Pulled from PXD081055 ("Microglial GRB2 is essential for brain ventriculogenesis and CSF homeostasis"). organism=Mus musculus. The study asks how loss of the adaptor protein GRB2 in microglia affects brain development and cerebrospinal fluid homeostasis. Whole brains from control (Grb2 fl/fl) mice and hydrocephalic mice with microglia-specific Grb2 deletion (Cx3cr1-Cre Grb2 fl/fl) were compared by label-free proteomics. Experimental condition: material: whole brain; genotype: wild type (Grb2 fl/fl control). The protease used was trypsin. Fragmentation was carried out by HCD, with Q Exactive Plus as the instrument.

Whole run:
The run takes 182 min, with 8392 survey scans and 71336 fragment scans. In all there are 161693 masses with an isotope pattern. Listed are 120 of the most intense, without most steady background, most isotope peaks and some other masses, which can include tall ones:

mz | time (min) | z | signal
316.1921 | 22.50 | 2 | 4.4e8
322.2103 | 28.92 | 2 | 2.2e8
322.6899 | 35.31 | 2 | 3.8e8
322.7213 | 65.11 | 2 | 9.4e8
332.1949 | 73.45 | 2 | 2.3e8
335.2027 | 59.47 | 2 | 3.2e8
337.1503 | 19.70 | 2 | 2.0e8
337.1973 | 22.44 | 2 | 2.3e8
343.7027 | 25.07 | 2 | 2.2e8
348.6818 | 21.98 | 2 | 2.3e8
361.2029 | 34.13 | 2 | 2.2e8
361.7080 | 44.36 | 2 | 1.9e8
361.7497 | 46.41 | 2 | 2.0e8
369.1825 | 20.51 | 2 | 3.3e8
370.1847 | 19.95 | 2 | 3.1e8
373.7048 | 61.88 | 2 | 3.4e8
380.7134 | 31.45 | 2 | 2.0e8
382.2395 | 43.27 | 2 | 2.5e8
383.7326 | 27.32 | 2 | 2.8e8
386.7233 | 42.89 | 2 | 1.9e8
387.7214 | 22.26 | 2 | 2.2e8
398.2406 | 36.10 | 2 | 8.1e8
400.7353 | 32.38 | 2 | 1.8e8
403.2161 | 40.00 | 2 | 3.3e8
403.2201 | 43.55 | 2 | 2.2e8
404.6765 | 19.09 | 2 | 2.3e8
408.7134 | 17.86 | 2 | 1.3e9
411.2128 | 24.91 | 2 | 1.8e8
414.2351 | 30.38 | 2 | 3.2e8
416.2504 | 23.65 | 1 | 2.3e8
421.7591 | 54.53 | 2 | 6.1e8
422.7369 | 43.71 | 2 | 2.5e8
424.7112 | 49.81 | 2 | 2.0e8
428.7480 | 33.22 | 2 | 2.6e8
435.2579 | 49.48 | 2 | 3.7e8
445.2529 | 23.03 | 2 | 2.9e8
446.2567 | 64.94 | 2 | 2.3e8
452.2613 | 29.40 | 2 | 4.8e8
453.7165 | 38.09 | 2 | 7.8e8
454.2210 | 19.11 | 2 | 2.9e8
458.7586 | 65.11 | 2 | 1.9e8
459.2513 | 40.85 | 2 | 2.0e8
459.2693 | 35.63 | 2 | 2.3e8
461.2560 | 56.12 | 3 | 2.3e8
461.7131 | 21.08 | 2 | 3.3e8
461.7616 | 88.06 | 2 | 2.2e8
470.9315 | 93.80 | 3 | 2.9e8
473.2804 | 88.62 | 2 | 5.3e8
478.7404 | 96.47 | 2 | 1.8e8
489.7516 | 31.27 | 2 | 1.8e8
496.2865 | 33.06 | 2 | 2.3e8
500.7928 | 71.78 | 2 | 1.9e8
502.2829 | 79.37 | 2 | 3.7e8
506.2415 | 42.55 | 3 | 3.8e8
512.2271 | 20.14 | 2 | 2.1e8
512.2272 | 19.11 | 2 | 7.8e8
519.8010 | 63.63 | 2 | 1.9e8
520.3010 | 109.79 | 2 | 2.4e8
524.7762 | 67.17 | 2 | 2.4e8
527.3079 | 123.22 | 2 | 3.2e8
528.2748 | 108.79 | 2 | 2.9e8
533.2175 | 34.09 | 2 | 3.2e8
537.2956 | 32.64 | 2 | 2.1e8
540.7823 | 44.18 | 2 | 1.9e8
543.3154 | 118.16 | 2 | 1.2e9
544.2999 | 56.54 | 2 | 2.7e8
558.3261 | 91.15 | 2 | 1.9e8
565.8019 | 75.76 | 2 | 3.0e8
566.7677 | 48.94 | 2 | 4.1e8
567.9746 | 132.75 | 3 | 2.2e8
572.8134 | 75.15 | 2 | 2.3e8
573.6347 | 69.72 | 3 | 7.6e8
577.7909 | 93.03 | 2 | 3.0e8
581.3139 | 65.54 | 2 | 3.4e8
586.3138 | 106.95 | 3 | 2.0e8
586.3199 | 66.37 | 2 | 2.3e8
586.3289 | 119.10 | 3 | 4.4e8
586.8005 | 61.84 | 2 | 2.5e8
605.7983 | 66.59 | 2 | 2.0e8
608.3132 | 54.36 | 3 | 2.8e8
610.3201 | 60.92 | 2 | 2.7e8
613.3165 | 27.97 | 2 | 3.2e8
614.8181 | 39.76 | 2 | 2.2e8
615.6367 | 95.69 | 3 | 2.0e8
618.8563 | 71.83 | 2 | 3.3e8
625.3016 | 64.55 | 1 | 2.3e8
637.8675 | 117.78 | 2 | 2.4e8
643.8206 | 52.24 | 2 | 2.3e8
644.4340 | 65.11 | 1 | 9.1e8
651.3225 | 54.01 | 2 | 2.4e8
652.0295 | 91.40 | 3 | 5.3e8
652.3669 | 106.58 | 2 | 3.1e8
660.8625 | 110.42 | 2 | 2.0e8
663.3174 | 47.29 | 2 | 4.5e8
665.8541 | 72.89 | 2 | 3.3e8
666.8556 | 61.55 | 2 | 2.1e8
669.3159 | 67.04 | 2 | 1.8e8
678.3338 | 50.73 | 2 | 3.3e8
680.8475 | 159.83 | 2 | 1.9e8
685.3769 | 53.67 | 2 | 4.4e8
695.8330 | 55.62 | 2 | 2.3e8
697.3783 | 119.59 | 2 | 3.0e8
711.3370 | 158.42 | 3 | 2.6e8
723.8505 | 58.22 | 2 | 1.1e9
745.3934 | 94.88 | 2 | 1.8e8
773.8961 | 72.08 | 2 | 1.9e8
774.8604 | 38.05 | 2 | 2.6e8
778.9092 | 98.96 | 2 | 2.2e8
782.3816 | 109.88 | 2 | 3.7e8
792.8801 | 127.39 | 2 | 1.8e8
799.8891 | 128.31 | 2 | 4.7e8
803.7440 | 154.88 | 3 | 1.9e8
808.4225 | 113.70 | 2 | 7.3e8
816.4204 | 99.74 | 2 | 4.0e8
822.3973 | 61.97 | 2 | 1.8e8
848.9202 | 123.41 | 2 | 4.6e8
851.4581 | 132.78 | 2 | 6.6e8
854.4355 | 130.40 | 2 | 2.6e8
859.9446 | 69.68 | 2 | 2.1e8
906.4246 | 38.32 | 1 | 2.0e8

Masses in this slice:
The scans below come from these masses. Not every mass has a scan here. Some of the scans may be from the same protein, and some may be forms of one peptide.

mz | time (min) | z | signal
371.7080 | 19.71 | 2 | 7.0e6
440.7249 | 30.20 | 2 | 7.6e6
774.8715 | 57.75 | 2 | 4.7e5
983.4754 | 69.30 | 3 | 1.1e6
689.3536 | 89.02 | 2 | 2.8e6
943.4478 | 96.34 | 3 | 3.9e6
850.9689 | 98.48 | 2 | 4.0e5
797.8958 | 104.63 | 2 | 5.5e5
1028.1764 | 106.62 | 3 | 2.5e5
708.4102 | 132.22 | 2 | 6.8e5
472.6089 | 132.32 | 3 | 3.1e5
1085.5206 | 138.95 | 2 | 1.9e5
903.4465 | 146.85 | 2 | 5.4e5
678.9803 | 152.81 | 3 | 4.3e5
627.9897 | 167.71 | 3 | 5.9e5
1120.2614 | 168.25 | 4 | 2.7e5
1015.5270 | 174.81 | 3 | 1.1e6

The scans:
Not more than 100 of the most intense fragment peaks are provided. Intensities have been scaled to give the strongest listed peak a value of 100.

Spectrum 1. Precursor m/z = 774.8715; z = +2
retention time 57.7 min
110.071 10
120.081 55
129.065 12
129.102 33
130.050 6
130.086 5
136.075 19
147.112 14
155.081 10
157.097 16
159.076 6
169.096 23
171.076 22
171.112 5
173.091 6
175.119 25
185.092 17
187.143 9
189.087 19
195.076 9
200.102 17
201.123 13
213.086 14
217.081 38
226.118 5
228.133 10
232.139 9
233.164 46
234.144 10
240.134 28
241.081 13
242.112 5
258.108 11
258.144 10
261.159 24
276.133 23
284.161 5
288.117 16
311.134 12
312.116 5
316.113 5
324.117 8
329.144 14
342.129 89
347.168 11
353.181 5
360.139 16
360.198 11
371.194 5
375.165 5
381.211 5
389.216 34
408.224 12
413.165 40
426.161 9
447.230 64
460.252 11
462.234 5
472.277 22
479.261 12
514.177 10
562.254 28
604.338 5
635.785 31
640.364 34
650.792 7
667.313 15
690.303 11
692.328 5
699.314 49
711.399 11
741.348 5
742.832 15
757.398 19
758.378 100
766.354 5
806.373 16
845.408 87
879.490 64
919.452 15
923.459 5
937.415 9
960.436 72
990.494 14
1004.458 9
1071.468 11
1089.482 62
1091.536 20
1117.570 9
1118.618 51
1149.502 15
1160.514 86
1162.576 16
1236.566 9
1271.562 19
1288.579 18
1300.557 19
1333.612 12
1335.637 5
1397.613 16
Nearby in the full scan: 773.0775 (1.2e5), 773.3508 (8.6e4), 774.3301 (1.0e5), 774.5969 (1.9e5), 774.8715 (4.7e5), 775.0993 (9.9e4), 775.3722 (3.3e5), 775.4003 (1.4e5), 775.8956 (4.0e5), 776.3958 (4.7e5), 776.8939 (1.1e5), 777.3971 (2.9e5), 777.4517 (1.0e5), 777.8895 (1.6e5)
Ranking:
* LFQAEDSPVDSQGR (firm, 99%)
What each peak is: {"y(1)": 175.119, "y(2)": 232.139, "y(3)": 360.198, "y(4)": 447.230, "y(5)": 562.254, "y(7)": 758.378, "y(8)": 845.408, "y(9)": 960.436, "y(10)": 1089.482, "y(11)": 1160.514, "y(12)": 1288.579, "b(2)": 261.159, "b(3)": 389.216, "b(4)": 460.252, "y(7)-NH3": 741.348, "y(10)-H2O": 1071.468, "y(12)-H2O^2": 635.785, "b(12)-NH3": 1300.557, "a(2)": 233.164, "precursor-NH3^2": 766.354, "int. SP-CO": 157.097, "int. SP": 185.092, "int. QA": 200.102, "int. FQ": 276.133, "int. SPV": 284.161, "int. QAE-H2O": 311.134, "int. AED": 316.113, "int. QAE": 329.144, "int. FQA": 347.168, "immonium F": 120.081}

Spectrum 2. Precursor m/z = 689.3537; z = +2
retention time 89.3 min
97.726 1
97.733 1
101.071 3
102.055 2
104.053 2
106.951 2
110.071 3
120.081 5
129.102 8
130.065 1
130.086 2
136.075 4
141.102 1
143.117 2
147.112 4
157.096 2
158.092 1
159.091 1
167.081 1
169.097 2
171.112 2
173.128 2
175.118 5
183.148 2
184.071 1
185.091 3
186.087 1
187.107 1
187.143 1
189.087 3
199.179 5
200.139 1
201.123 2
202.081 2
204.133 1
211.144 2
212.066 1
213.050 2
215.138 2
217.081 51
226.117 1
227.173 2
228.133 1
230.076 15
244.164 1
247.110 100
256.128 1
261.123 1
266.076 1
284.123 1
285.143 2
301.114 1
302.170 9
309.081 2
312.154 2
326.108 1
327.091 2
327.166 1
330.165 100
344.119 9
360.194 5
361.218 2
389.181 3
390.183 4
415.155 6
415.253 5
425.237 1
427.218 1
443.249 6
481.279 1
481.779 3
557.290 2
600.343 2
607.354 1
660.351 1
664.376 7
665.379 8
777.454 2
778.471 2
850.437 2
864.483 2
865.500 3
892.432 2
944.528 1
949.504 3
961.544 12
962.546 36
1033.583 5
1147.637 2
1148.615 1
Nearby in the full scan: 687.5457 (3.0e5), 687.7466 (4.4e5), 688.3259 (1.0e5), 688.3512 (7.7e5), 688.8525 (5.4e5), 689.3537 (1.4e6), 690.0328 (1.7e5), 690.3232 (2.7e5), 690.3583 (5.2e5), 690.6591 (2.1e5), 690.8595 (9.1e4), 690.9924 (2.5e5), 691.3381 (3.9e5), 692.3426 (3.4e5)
Ranking:
* NDNAPSIGFVSVR with an M+2 precursor (good, 90%)
What each peak is: {"y(1)": 175.118, "y(3)": 361.218, "y(5)": 607.354, "y(6)": 664.376, "y(7)": 777.454, "y(8)": 864.483, "y(9)": 961.544, "y(9)^2": 481.279, "b(2)": 230.076, "b(3)": 344.119, "b(4)": 415.155, "y(1)-NH3": 158.092, "b(2)-H2O": 212.066, "b(2)-NH3": 213.050, "b(3)-H2O": 326.108, "b(3)-NH3": 327.091, "a(2)": 202.081, "immonium F": 120.081, "y(9)^2+i": 481.779, "y(6)+i": 665.379, "y(9)+i": 962.546}

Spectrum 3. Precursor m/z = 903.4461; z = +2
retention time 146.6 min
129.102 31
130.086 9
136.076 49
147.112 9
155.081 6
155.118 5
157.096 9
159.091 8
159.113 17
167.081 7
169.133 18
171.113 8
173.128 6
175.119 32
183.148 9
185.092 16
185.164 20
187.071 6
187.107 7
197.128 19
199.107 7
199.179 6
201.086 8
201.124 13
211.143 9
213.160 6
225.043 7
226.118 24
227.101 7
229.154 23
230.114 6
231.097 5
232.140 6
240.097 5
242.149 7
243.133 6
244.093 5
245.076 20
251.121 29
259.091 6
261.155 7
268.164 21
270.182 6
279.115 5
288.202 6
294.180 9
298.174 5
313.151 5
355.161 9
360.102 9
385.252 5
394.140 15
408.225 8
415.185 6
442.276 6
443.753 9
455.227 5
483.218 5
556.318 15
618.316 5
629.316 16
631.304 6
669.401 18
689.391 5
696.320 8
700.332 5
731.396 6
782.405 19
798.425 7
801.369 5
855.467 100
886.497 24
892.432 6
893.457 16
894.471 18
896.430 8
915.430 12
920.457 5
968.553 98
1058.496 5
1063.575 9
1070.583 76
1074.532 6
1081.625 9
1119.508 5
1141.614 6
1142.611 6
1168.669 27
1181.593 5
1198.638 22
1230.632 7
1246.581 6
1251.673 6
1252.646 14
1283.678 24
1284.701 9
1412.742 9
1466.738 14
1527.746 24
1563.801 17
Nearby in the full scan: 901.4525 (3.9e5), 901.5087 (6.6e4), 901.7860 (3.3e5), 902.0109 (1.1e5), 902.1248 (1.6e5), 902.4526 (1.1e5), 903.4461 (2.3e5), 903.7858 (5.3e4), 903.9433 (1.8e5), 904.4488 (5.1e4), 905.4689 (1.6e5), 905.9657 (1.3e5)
Ranking:
* MFDEDSILGELNGPLR (good, 90%)
What each peak is: {"y(1)": 175.119, "y(2)": 288.202, "y(3)": 385.252, "y(4)": 442.276, "y(5)": 556.318, "y(6)": 669.401, "y(8)": 855.467, "y(9)": 968.553, "y(10)": 1081.625, "y(11)": 1168.669, "y(12)": 1283.678, "y(13)": 1412.742, "y(14)": 1527.746, "b(2)": 279.115, "b(3)": 394.140, "a(2)": 251.121, "int. GPL": 268.164, "int. DED": 360.102}

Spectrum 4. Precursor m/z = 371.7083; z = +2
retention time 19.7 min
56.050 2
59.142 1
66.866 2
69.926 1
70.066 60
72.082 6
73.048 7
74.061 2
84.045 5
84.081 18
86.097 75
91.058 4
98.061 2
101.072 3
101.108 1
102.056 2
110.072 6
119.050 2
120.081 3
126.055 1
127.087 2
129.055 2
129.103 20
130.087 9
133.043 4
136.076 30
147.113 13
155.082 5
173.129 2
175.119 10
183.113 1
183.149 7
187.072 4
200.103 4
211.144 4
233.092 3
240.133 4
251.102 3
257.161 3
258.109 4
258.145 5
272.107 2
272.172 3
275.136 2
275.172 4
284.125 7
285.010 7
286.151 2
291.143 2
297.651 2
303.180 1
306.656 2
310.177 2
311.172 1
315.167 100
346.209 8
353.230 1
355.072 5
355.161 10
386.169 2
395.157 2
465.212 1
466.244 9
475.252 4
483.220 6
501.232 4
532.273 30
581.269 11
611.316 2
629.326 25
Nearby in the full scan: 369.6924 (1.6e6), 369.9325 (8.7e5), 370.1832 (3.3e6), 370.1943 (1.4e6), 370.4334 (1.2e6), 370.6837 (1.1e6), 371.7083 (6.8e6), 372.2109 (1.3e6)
Ranking:
* LPGEAQK (firm, 99%)
What each peak is: {"y(1)": 147.113, "y(2)": 275.172, "y(3)": 346.209, "y(4)": 475.252, "y(5)": 532.273, "y(6)": 629.326, "y(6)^2": 315.167, "b(2)": 211.144, "y(1)-H2O": 129.103, "y(1)-NH3": 130.087, "y(2)-H2O": 257.161, "y(2)-NH3": 258.145, "y(6)-H2O": 611.316, "y(6)-NH3^2": 306.656, "a(2)": 183.149, "int. PG-CO": 127.087, "int. PG": 155.082, "int. GE": 187.072, "int. AQ": 200.103, "int. GEA": 258.109, "int. PGE": 284.125, "int. PGEA": 355.161, "int. GEAQ": 386.169, "int. PGEAQ": 483.220, "immonium P": 70.066, "immonium E-H2O": 84.045, "immonium K-NH3": 84.081, "immonium L/I": 86.097, "immonium Q": 101.072, "immonium K": 101.108, "immonium E": 102.056}

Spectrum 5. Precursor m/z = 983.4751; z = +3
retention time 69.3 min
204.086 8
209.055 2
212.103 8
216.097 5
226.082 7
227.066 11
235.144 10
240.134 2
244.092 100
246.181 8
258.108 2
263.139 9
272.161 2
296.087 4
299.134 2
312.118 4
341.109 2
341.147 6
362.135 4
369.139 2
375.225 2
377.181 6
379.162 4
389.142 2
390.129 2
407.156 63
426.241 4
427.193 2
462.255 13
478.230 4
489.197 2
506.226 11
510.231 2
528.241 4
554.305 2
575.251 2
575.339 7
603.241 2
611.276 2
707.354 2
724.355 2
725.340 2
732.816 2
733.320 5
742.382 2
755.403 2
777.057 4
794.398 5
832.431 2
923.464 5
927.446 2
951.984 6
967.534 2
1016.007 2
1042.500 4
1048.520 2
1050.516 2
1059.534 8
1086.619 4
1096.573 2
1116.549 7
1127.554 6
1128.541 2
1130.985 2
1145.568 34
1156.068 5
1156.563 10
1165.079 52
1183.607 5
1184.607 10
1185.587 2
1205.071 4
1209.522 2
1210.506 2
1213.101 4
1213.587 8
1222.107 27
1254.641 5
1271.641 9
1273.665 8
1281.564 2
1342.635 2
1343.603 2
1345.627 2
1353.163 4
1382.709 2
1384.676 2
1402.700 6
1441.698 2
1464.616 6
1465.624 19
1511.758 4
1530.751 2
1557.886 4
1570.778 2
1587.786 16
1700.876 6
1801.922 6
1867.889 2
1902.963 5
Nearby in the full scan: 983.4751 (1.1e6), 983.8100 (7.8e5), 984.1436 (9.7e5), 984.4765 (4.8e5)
Ranking:
* DQYVNPNSQTTLGQEKPSEQEISEVK (firm, 99%)
What each peak is: {"y(2)": 246.181, "y(3)": 375.225, "y(4)": 462.255, "y(5)": 575.339, "y(7)": 832.431, "y(9)": 1048.520, "y(10)": 1145.568, "y(11)": 1273.665, "y(12)": 1402.700, "y(13)": 1530.751, "y(14)": 1587.786, "y(14)^2": 794.398, "y(15)": 1700.876, "y(16)": 1801.922, "y(17)": 1902.963, "y(17)^2": 951.984, "y(18)^2": 1016.007, "y(19)^2": 1059.534, "y(20)^2": 1116.549, "y(21)^2": 1165.079, "y(22)^2": 1222.107, "y(23)^2": 1271.641, "y(24)^2": 1353.163, "b(2)": 244.092, "b(3)": 407.156, "b(4)": 506.226, "y(10)-H2O": 1127.554, "y(10)-NH3": 1128.541, "y(12)-H2O": 1384.676, "y(14)-NH3": 1570.778, "y(19)-H2O^2": 1050.516, "y(21)-H2O^2": 1156.068, "y(21)-NH3^2": 1156.563, "y(22)-H2O^2": 1213.101, "y(22)-NH3^2": 1213.587, "b(2)-H2O": 226.082, "b(2)-NH3": 227.066, "b(3)-H2O": 389.142, "b(3)-NH3": 390.129, "b(4)-NH3": 489.197, "b(5)-NH3": 603.241, "b(12)-H2O": 1343.603, "a(2)": 216.097, "a(3)": 379.162, "a(4)": 478.230, "int. NP": 212.103, "int. YV-CO": 235.144, "int. QE": 258.108, "int. YV": 263.139, "int. TLG": 272.161, "int. PNS": 299.134, "int. YVN": 377.181, "int. PNSQ": 427.193, "int. PNSQT": 528.241}

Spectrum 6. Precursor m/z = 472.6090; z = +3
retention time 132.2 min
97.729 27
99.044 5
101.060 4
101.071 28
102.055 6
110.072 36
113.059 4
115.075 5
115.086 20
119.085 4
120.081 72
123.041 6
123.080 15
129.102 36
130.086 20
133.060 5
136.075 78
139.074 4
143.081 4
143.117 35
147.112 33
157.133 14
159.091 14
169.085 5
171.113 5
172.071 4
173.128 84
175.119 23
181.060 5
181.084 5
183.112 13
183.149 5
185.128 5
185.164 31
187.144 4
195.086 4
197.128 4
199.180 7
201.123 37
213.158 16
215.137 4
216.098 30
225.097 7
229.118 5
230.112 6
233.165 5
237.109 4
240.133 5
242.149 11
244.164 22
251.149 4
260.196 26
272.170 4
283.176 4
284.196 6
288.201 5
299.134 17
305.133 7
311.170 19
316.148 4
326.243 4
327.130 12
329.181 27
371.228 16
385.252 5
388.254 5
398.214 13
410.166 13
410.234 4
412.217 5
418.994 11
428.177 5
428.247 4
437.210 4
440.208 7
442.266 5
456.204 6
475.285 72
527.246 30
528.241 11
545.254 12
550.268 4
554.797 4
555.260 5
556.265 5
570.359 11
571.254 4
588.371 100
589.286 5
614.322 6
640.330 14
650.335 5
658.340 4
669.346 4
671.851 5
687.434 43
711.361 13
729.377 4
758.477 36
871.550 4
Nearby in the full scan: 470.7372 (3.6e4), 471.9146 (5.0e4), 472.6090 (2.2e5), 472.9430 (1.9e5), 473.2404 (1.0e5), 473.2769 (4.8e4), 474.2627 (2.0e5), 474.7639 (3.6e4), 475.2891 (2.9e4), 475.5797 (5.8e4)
Ranking:
* TVESGALAVLSQLK (firm, 99%)
What each peak is: {"y(1)": 147.112, "y(2)": 260.196, "y(3)": 388.254, "y(4)": 475.285, "y(5)": 588.371, "y(6)": 687.434, "y(7)": 758.477, "y(8)": 871.550, "b(2)": 201.123, "b(6)": 545.254, "b(7)": 658.340, "b(8)": 729.377, "y(1)-H2O": 129.102, "y(1)-NH3": 130.086, "y(3)-NH3": 371.228, "y(5)-H2O": 570.359, "b(2)-H2O": 183.112, "b(5)-H2O": 456.204, "b(6)-H2O": 527.246, "b(7)-H2O": 640.330, "b(8)-H2O": 711.361, "a(2)": 173.128, "int. SGA": 216.098, "int. GAL": 242.149, "int. LAV": 284.196, "int. LSQ-H2O": 311.170, "int. VES": 316.148, "int. LSQ": 329.181, "int. VLSQ": 428.247, "int. LSQL": 442.266, "immonium Q": 101.071, "immonium E": 102.055}

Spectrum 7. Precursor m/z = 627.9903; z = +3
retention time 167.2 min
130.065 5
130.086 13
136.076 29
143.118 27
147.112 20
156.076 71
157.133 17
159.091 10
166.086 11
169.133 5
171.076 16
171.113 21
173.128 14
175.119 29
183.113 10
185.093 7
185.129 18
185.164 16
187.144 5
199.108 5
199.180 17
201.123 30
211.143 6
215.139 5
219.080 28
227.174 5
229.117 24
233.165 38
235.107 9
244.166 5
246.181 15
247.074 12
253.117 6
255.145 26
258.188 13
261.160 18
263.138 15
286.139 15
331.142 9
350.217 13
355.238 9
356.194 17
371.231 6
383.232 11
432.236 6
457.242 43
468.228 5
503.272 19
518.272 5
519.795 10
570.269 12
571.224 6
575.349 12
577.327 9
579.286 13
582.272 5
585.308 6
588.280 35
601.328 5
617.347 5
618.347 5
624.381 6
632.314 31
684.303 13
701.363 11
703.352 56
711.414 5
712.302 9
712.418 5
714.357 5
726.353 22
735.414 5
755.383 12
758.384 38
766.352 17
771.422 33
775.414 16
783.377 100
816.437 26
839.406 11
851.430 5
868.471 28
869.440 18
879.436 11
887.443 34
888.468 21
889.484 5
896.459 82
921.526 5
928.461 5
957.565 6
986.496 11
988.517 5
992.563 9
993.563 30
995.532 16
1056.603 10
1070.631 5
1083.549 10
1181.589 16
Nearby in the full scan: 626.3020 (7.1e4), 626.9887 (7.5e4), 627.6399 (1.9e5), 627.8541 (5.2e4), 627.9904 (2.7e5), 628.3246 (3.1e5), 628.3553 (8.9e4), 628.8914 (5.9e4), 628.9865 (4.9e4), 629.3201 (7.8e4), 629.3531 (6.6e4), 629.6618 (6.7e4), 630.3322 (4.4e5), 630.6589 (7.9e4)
Ranking: no peptide assigned

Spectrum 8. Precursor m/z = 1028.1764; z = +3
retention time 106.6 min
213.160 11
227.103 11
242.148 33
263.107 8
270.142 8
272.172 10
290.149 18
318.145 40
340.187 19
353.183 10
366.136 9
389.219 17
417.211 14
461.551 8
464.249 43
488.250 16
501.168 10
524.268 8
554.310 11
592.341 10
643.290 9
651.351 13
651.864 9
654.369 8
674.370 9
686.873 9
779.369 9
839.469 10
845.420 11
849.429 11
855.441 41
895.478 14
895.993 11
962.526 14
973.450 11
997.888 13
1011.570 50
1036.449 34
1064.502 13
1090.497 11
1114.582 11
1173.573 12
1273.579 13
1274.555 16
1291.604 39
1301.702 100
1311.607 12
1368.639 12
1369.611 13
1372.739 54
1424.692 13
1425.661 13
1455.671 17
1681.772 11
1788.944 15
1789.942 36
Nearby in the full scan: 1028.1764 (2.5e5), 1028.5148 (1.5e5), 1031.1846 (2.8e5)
Ranking:
* IQAGN(+0.98)M(+15.99)LGTAC(+57.02)GTPGYVAPELLEQKPYGK with an M+2 precursor (fair, 80%)
* IQAGNM(+15.99)LGTAC(+57.02)GTPGYVAPELLEQKPYGK with an M+3 precursor (speculative, 10%)
A deamidated peptide is hard to tell from a heavier isotope of the unmodified one.
What each peak is under the best match: {"y(4)": 464.249, "y(5)": 592.341, "y(8)": 962.526, "y(11)": 1301.702, "y(11)^2": 651.351, "y(12)": 1372.739, "y(12)^2": 686.873, "y(16)": 1788.944, "b(2)": 242.148, "b(4)-NH3": 353.183, "int. M(+15.99)LG": 318.145, "int. PEL": 340.187, "int. KPY": 389.219, "int. PGYV": 417.211, "int. PGYVA": 488.250, "y(16)+i": 1789.942}

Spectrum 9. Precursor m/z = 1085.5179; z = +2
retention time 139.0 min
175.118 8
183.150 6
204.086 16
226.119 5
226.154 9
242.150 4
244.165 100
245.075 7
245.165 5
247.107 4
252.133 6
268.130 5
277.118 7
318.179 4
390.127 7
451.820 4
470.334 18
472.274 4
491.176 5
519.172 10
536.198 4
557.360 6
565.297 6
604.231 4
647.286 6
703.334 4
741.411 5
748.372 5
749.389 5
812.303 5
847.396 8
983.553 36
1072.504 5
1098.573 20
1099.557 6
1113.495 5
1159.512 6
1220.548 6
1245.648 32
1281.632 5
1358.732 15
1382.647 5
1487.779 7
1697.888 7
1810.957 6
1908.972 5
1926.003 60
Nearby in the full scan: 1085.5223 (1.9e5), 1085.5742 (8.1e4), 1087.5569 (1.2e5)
Ranking:
* QYDEFEIFDGPSGQSPLLK (good, 90%)
What each peak is: {"y(4)": 470.334, "y(10)": 983.553, "y(11)": 1098.573, "y(12)": 1245.648, "y(13)": 1358.732, "y(14)": 1487.779, "b(4)": 536.198, "b(6)": 812.303, "b(3)-NH3": 390.127, "b(4)-NH3": 519.172}

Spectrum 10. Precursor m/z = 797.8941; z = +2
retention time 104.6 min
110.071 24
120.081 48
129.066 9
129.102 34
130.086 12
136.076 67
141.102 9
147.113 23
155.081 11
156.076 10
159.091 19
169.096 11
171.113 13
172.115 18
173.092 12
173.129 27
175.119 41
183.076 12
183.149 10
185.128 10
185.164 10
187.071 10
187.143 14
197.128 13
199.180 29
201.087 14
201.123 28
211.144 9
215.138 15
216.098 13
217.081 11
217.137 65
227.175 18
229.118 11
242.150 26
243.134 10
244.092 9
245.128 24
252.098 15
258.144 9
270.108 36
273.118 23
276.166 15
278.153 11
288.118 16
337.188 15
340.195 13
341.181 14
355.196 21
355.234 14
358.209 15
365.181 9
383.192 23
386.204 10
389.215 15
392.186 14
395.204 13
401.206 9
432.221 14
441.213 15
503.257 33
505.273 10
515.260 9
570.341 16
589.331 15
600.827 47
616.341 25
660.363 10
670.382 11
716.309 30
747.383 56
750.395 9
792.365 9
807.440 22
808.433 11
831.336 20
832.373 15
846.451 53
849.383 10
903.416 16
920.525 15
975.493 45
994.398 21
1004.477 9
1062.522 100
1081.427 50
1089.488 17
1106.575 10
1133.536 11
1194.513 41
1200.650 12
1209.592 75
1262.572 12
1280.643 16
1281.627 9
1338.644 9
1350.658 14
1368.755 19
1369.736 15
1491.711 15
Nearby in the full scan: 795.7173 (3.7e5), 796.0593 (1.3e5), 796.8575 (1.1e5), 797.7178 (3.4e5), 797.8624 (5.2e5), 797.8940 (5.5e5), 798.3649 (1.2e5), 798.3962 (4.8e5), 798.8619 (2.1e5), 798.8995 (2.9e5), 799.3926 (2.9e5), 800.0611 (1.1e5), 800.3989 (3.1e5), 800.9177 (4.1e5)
Ranking:
* LGSGAFSEVMLAQER (good, 90%)
What each peak is: {"y(1)": 175.119, "y(3)": 432.221, "y(4)": 503.257, "y(5)": 616.341, "y(6)": 747.383, "y(7)": 846.451, "y(8)": 975.493, "y(9)": 1062.522, "y(10)": 1209.592, "y(11)": 1280.643, "b(2)": 171.113, "b(3)": 258.144, "b(5)": 386.204, "b(6)-H2O": 515.260, "a(5)": 358.209, "int. SGA": 216.098, "int. GSGA": 273.118, "immonium F": 120.081}

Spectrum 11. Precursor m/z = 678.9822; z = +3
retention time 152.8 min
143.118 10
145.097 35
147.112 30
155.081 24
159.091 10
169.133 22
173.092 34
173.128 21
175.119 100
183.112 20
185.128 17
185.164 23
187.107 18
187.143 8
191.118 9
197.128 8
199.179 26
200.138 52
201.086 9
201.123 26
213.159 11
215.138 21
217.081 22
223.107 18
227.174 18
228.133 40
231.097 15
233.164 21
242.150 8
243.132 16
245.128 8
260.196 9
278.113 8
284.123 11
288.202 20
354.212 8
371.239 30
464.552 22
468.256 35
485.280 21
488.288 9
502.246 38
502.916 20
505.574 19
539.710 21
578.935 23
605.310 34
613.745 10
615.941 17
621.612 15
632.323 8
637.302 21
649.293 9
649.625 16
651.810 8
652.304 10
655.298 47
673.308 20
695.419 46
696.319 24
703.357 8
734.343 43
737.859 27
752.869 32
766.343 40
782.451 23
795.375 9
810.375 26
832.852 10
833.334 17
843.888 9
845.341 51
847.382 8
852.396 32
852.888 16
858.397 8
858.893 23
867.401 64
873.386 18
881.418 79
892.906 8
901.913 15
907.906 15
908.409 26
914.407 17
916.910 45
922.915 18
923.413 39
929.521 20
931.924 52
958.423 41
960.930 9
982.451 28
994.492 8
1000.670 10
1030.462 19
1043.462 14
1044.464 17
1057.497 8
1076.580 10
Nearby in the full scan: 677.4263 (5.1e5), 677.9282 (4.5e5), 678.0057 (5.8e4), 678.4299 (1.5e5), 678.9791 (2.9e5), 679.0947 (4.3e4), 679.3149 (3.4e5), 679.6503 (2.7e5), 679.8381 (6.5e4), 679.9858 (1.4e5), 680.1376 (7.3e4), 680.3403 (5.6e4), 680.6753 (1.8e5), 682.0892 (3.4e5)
Ranking: no reliable match

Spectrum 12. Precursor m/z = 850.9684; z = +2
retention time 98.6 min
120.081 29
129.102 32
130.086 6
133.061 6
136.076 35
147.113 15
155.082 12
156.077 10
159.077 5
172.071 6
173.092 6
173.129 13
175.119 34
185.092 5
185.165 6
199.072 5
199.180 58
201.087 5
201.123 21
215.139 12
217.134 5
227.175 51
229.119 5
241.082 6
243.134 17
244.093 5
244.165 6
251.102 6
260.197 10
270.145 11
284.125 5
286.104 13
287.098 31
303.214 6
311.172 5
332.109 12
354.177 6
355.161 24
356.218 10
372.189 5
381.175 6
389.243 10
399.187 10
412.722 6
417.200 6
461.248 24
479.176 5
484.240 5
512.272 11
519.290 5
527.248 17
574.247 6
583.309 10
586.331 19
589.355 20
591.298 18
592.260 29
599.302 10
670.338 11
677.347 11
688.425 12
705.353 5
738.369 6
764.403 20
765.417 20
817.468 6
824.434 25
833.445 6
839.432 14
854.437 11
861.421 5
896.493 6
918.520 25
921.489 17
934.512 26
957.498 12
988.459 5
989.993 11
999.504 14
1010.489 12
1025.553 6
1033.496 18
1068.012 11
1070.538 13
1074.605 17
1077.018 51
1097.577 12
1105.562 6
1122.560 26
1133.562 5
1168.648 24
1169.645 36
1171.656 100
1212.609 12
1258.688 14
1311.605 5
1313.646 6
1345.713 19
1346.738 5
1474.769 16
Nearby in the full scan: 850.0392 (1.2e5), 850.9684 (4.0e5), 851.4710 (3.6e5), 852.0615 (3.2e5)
Ranking:
* ILESSPGVTEVSIIEK (firm, 98%)
What each peak is: {"y(1)": 147.113, "y(3)": 389.243, "y(5)": 589.355, "y(6)": 688.425, "y(7)": 817.468, "y(8)": 918.520, "y(10)": 1074.605, "y(11)": 1171.656, "y(11)^2": 586.331, "y(12)": 1258.688, "y(13)": 1345.713, "y(14)": 1474.769, "b(2)": 227.175, "b(3)": 356.218, "y(1)-H2O": 129.102, "y(1)-NH3": 130.086, "b(5)-H2O": 512.272, "b(8)-H2O": 765.417, "a(2)": 199.180, "int. LESS": 417.200, "int. PGVTE": 484.240, "int. PGVTEV": 583.309}

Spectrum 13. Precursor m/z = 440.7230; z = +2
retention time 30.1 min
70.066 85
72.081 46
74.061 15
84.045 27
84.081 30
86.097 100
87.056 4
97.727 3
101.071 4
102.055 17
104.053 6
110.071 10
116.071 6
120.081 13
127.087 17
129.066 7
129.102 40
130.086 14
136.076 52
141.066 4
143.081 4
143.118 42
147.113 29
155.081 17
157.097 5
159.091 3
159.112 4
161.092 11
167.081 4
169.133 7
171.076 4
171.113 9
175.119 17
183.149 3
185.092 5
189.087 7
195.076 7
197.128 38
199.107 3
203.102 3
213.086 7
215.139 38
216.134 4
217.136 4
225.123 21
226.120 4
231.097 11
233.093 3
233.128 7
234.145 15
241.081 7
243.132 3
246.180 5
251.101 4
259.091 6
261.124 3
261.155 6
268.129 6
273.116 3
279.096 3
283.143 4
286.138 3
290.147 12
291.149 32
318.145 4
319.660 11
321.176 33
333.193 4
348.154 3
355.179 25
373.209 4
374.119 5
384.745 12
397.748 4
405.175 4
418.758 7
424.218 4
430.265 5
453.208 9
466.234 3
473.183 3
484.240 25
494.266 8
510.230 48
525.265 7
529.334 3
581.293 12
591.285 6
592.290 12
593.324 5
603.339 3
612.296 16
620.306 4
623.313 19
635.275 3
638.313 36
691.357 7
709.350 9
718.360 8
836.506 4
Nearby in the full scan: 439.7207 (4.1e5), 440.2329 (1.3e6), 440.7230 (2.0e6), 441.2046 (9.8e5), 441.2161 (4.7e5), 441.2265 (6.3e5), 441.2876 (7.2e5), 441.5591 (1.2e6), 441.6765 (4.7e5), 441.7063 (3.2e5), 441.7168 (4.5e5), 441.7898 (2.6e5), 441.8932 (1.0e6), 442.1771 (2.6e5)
Ranking:
* ELGPYSSK (firm, 99%)
What each peak is: {"y(1)": 147.113, "y(2)": 234.145, "y(3)": 321.176, "y(4)": 484.240, "y(5)": 581.293, "y(5)^2": 291.149, "y(6)": 638.313, "y(6)^2": 319.660, "b(2)": 243.132, "y(1)-H2O": 129.102, "y(1)-NH3": 130.086, "y(2)-H2O": 216.134, "y(6)-H2O": 620.306, "b(2)-H2O": 225.123, "a(1)": 102.055, "a(2)": 215.139, "int. GP-CO": 127.087, "int. LG-CO": 143.118, "int. GP": 155.081, "int. LG": 171.113, "int. YS-H2O": 233.093, "int. PY-CO": 233.128, "int. YS": 251.101, "int. PY": 261.124, "int. GPY": 318.145, "int. PYS": 348.154, "int. GPYS": 405.175, "immonium P": 70.066, "immonium E-H2O": 84.045, "immonium K-NH3": 84.081, "immonium L/I": 86.097, "immonium Y": 136.076}

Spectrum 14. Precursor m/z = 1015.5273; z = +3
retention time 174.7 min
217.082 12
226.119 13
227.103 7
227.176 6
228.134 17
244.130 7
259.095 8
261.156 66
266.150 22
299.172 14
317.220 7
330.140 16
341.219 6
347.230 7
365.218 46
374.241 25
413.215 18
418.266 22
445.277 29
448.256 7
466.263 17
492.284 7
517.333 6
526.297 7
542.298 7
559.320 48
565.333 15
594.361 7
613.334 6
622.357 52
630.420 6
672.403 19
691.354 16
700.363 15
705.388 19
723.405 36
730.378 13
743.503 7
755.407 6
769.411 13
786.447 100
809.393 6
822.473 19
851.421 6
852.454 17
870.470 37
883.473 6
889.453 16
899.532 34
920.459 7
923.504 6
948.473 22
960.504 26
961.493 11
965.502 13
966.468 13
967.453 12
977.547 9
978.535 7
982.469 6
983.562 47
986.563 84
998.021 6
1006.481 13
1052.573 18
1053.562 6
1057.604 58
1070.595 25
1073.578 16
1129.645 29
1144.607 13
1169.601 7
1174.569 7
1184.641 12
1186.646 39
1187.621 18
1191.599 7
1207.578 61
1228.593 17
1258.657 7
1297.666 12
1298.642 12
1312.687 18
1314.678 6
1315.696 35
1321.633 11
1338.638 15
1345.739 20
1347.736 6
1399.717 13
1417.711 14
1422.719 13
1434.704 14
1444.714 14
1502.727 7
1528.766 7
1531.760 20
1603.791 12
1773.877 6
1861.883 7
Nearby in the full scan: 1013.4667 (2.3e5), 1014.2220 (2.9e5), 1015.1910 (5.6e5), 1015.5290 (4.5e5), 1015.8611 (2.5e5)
Ranking: unknown
Several fragments fit a peptide of similar m/z: TVPPAVTGVTFLSGGQSEEEASINLNAINK (3+, m/z 1015.19): y(2) 261.156, y(3) 374.241, y(4) 445.277, b(5) 466.263, y(5) 559.320, b(6) 565.333, y(6) 672.403, b(8) 723.405, y(7) 786.447, b(9) 822.473, y(8) 899.532, y(9) 986.563, y(10) 1057.604, b(11) 1070.595, y(11) 1186.646, y(14) 1531.760

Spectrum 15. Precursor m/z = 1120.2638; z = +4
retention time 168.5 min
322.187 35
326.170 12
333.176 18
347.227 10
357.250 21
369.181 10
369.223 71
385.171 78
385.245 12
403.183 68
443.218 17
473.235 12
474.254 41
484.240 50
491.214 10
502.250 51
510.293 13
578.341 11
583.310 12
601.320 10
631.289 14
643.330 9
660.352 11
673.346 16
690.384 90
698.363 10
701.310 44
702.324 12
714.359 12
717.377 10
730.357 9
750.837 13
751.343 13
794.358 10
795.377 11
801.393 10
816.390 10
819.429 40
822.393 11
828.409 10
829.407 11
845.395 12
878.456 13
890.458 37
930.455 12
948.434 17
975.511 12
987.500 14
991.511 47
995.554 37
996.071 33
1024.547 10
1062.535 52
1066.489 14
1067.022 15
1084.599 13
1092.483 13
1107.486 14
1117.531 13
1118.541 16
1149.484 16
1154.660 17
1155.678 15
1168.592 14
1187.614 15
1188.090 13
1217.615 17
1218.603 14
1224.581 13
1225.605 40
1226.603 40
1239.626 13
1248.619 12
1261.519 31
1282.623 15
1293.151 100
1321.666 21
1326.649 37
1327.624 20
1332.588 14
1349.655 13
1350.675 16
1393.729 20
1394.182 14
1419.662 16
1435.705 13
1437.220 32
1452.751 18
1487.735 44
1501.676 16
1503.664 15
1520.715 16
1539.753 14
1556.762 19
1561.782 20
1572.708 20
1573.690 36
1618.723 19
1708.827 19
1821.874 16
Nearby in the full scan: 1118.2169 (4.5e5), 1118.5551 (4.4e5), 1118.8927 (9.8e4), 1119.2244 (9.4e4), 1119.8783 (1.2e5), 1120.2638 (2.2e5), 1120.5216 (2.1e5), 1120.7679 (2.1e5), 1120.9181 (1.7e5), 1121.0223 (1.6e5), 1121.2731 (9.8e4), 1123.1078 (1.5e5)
Ranking: unassigned

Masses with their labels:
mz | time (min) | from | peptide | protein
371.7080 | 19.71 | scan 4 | LPGEAQK | Arfgef1 (or a close relative)
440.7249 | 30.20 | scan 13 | ELGPYSSK | Capn2
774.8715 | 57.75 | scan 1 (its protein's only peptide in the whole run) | LFQAEDSPVDSQGR | Ipo13 (rests on one peptide)
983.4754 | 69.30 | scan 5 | DQYVNPNSQTTLGQEKPSEQEISEVK | Arfgef1
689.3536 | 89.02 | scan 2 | NDNAPSIGFVSVR with an M+2 precursor | Pcdh17
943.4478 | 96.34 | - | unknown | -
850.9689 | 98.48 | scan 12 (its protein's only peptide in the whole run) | ILESSPGVTEVSIIEK | Tpgs2 (rests on one peptide)
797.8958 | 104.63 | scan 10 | LGSGAFSEVMLAQER | Pnck
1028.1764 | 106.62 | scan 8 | IQAGN(+0.98)M(+15.99)LGTAC(+57.02)GTPGYVAPELLEQKPYGK with an M+2 precursor (uncertain) | Pnck
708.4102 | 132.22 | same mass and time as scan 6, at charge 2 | TVESGALAVLSQLK | Islr2
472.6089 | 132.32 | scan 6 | TVESGALAVLSQLK | Islr2
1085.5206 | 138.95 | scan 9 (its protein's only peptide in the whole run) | QYDEFEIFDGPSGQSPLLK | Csmd2 (rests on one peptide)
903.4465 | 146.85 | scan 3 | MFDEDSILGELNGPLR | Hcn2
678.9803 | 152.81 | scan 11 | unknown | -
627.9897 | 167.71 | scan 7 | unknown | -
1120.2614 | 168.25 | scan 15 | unknown | -
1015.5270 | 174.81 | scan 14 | unknown | -

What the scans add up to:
- Scans 4 and 5: 2 peptides of Brefeldin A-inhibited guanine nucleotide-exchange protein 1 (Arfgef1, G3X9K3). These scans cover residues 626-651 and 787-793 of its 1846 residues. 1 of the peptides could also come from a close relative.
- Scans 8 and 10: 2 peptides of Calcium/calmodulin-dependent protein kinase type 1B (Pnck, Q9QYK9). These scans cover residues 21-35 and 163-191 of its 343 residues.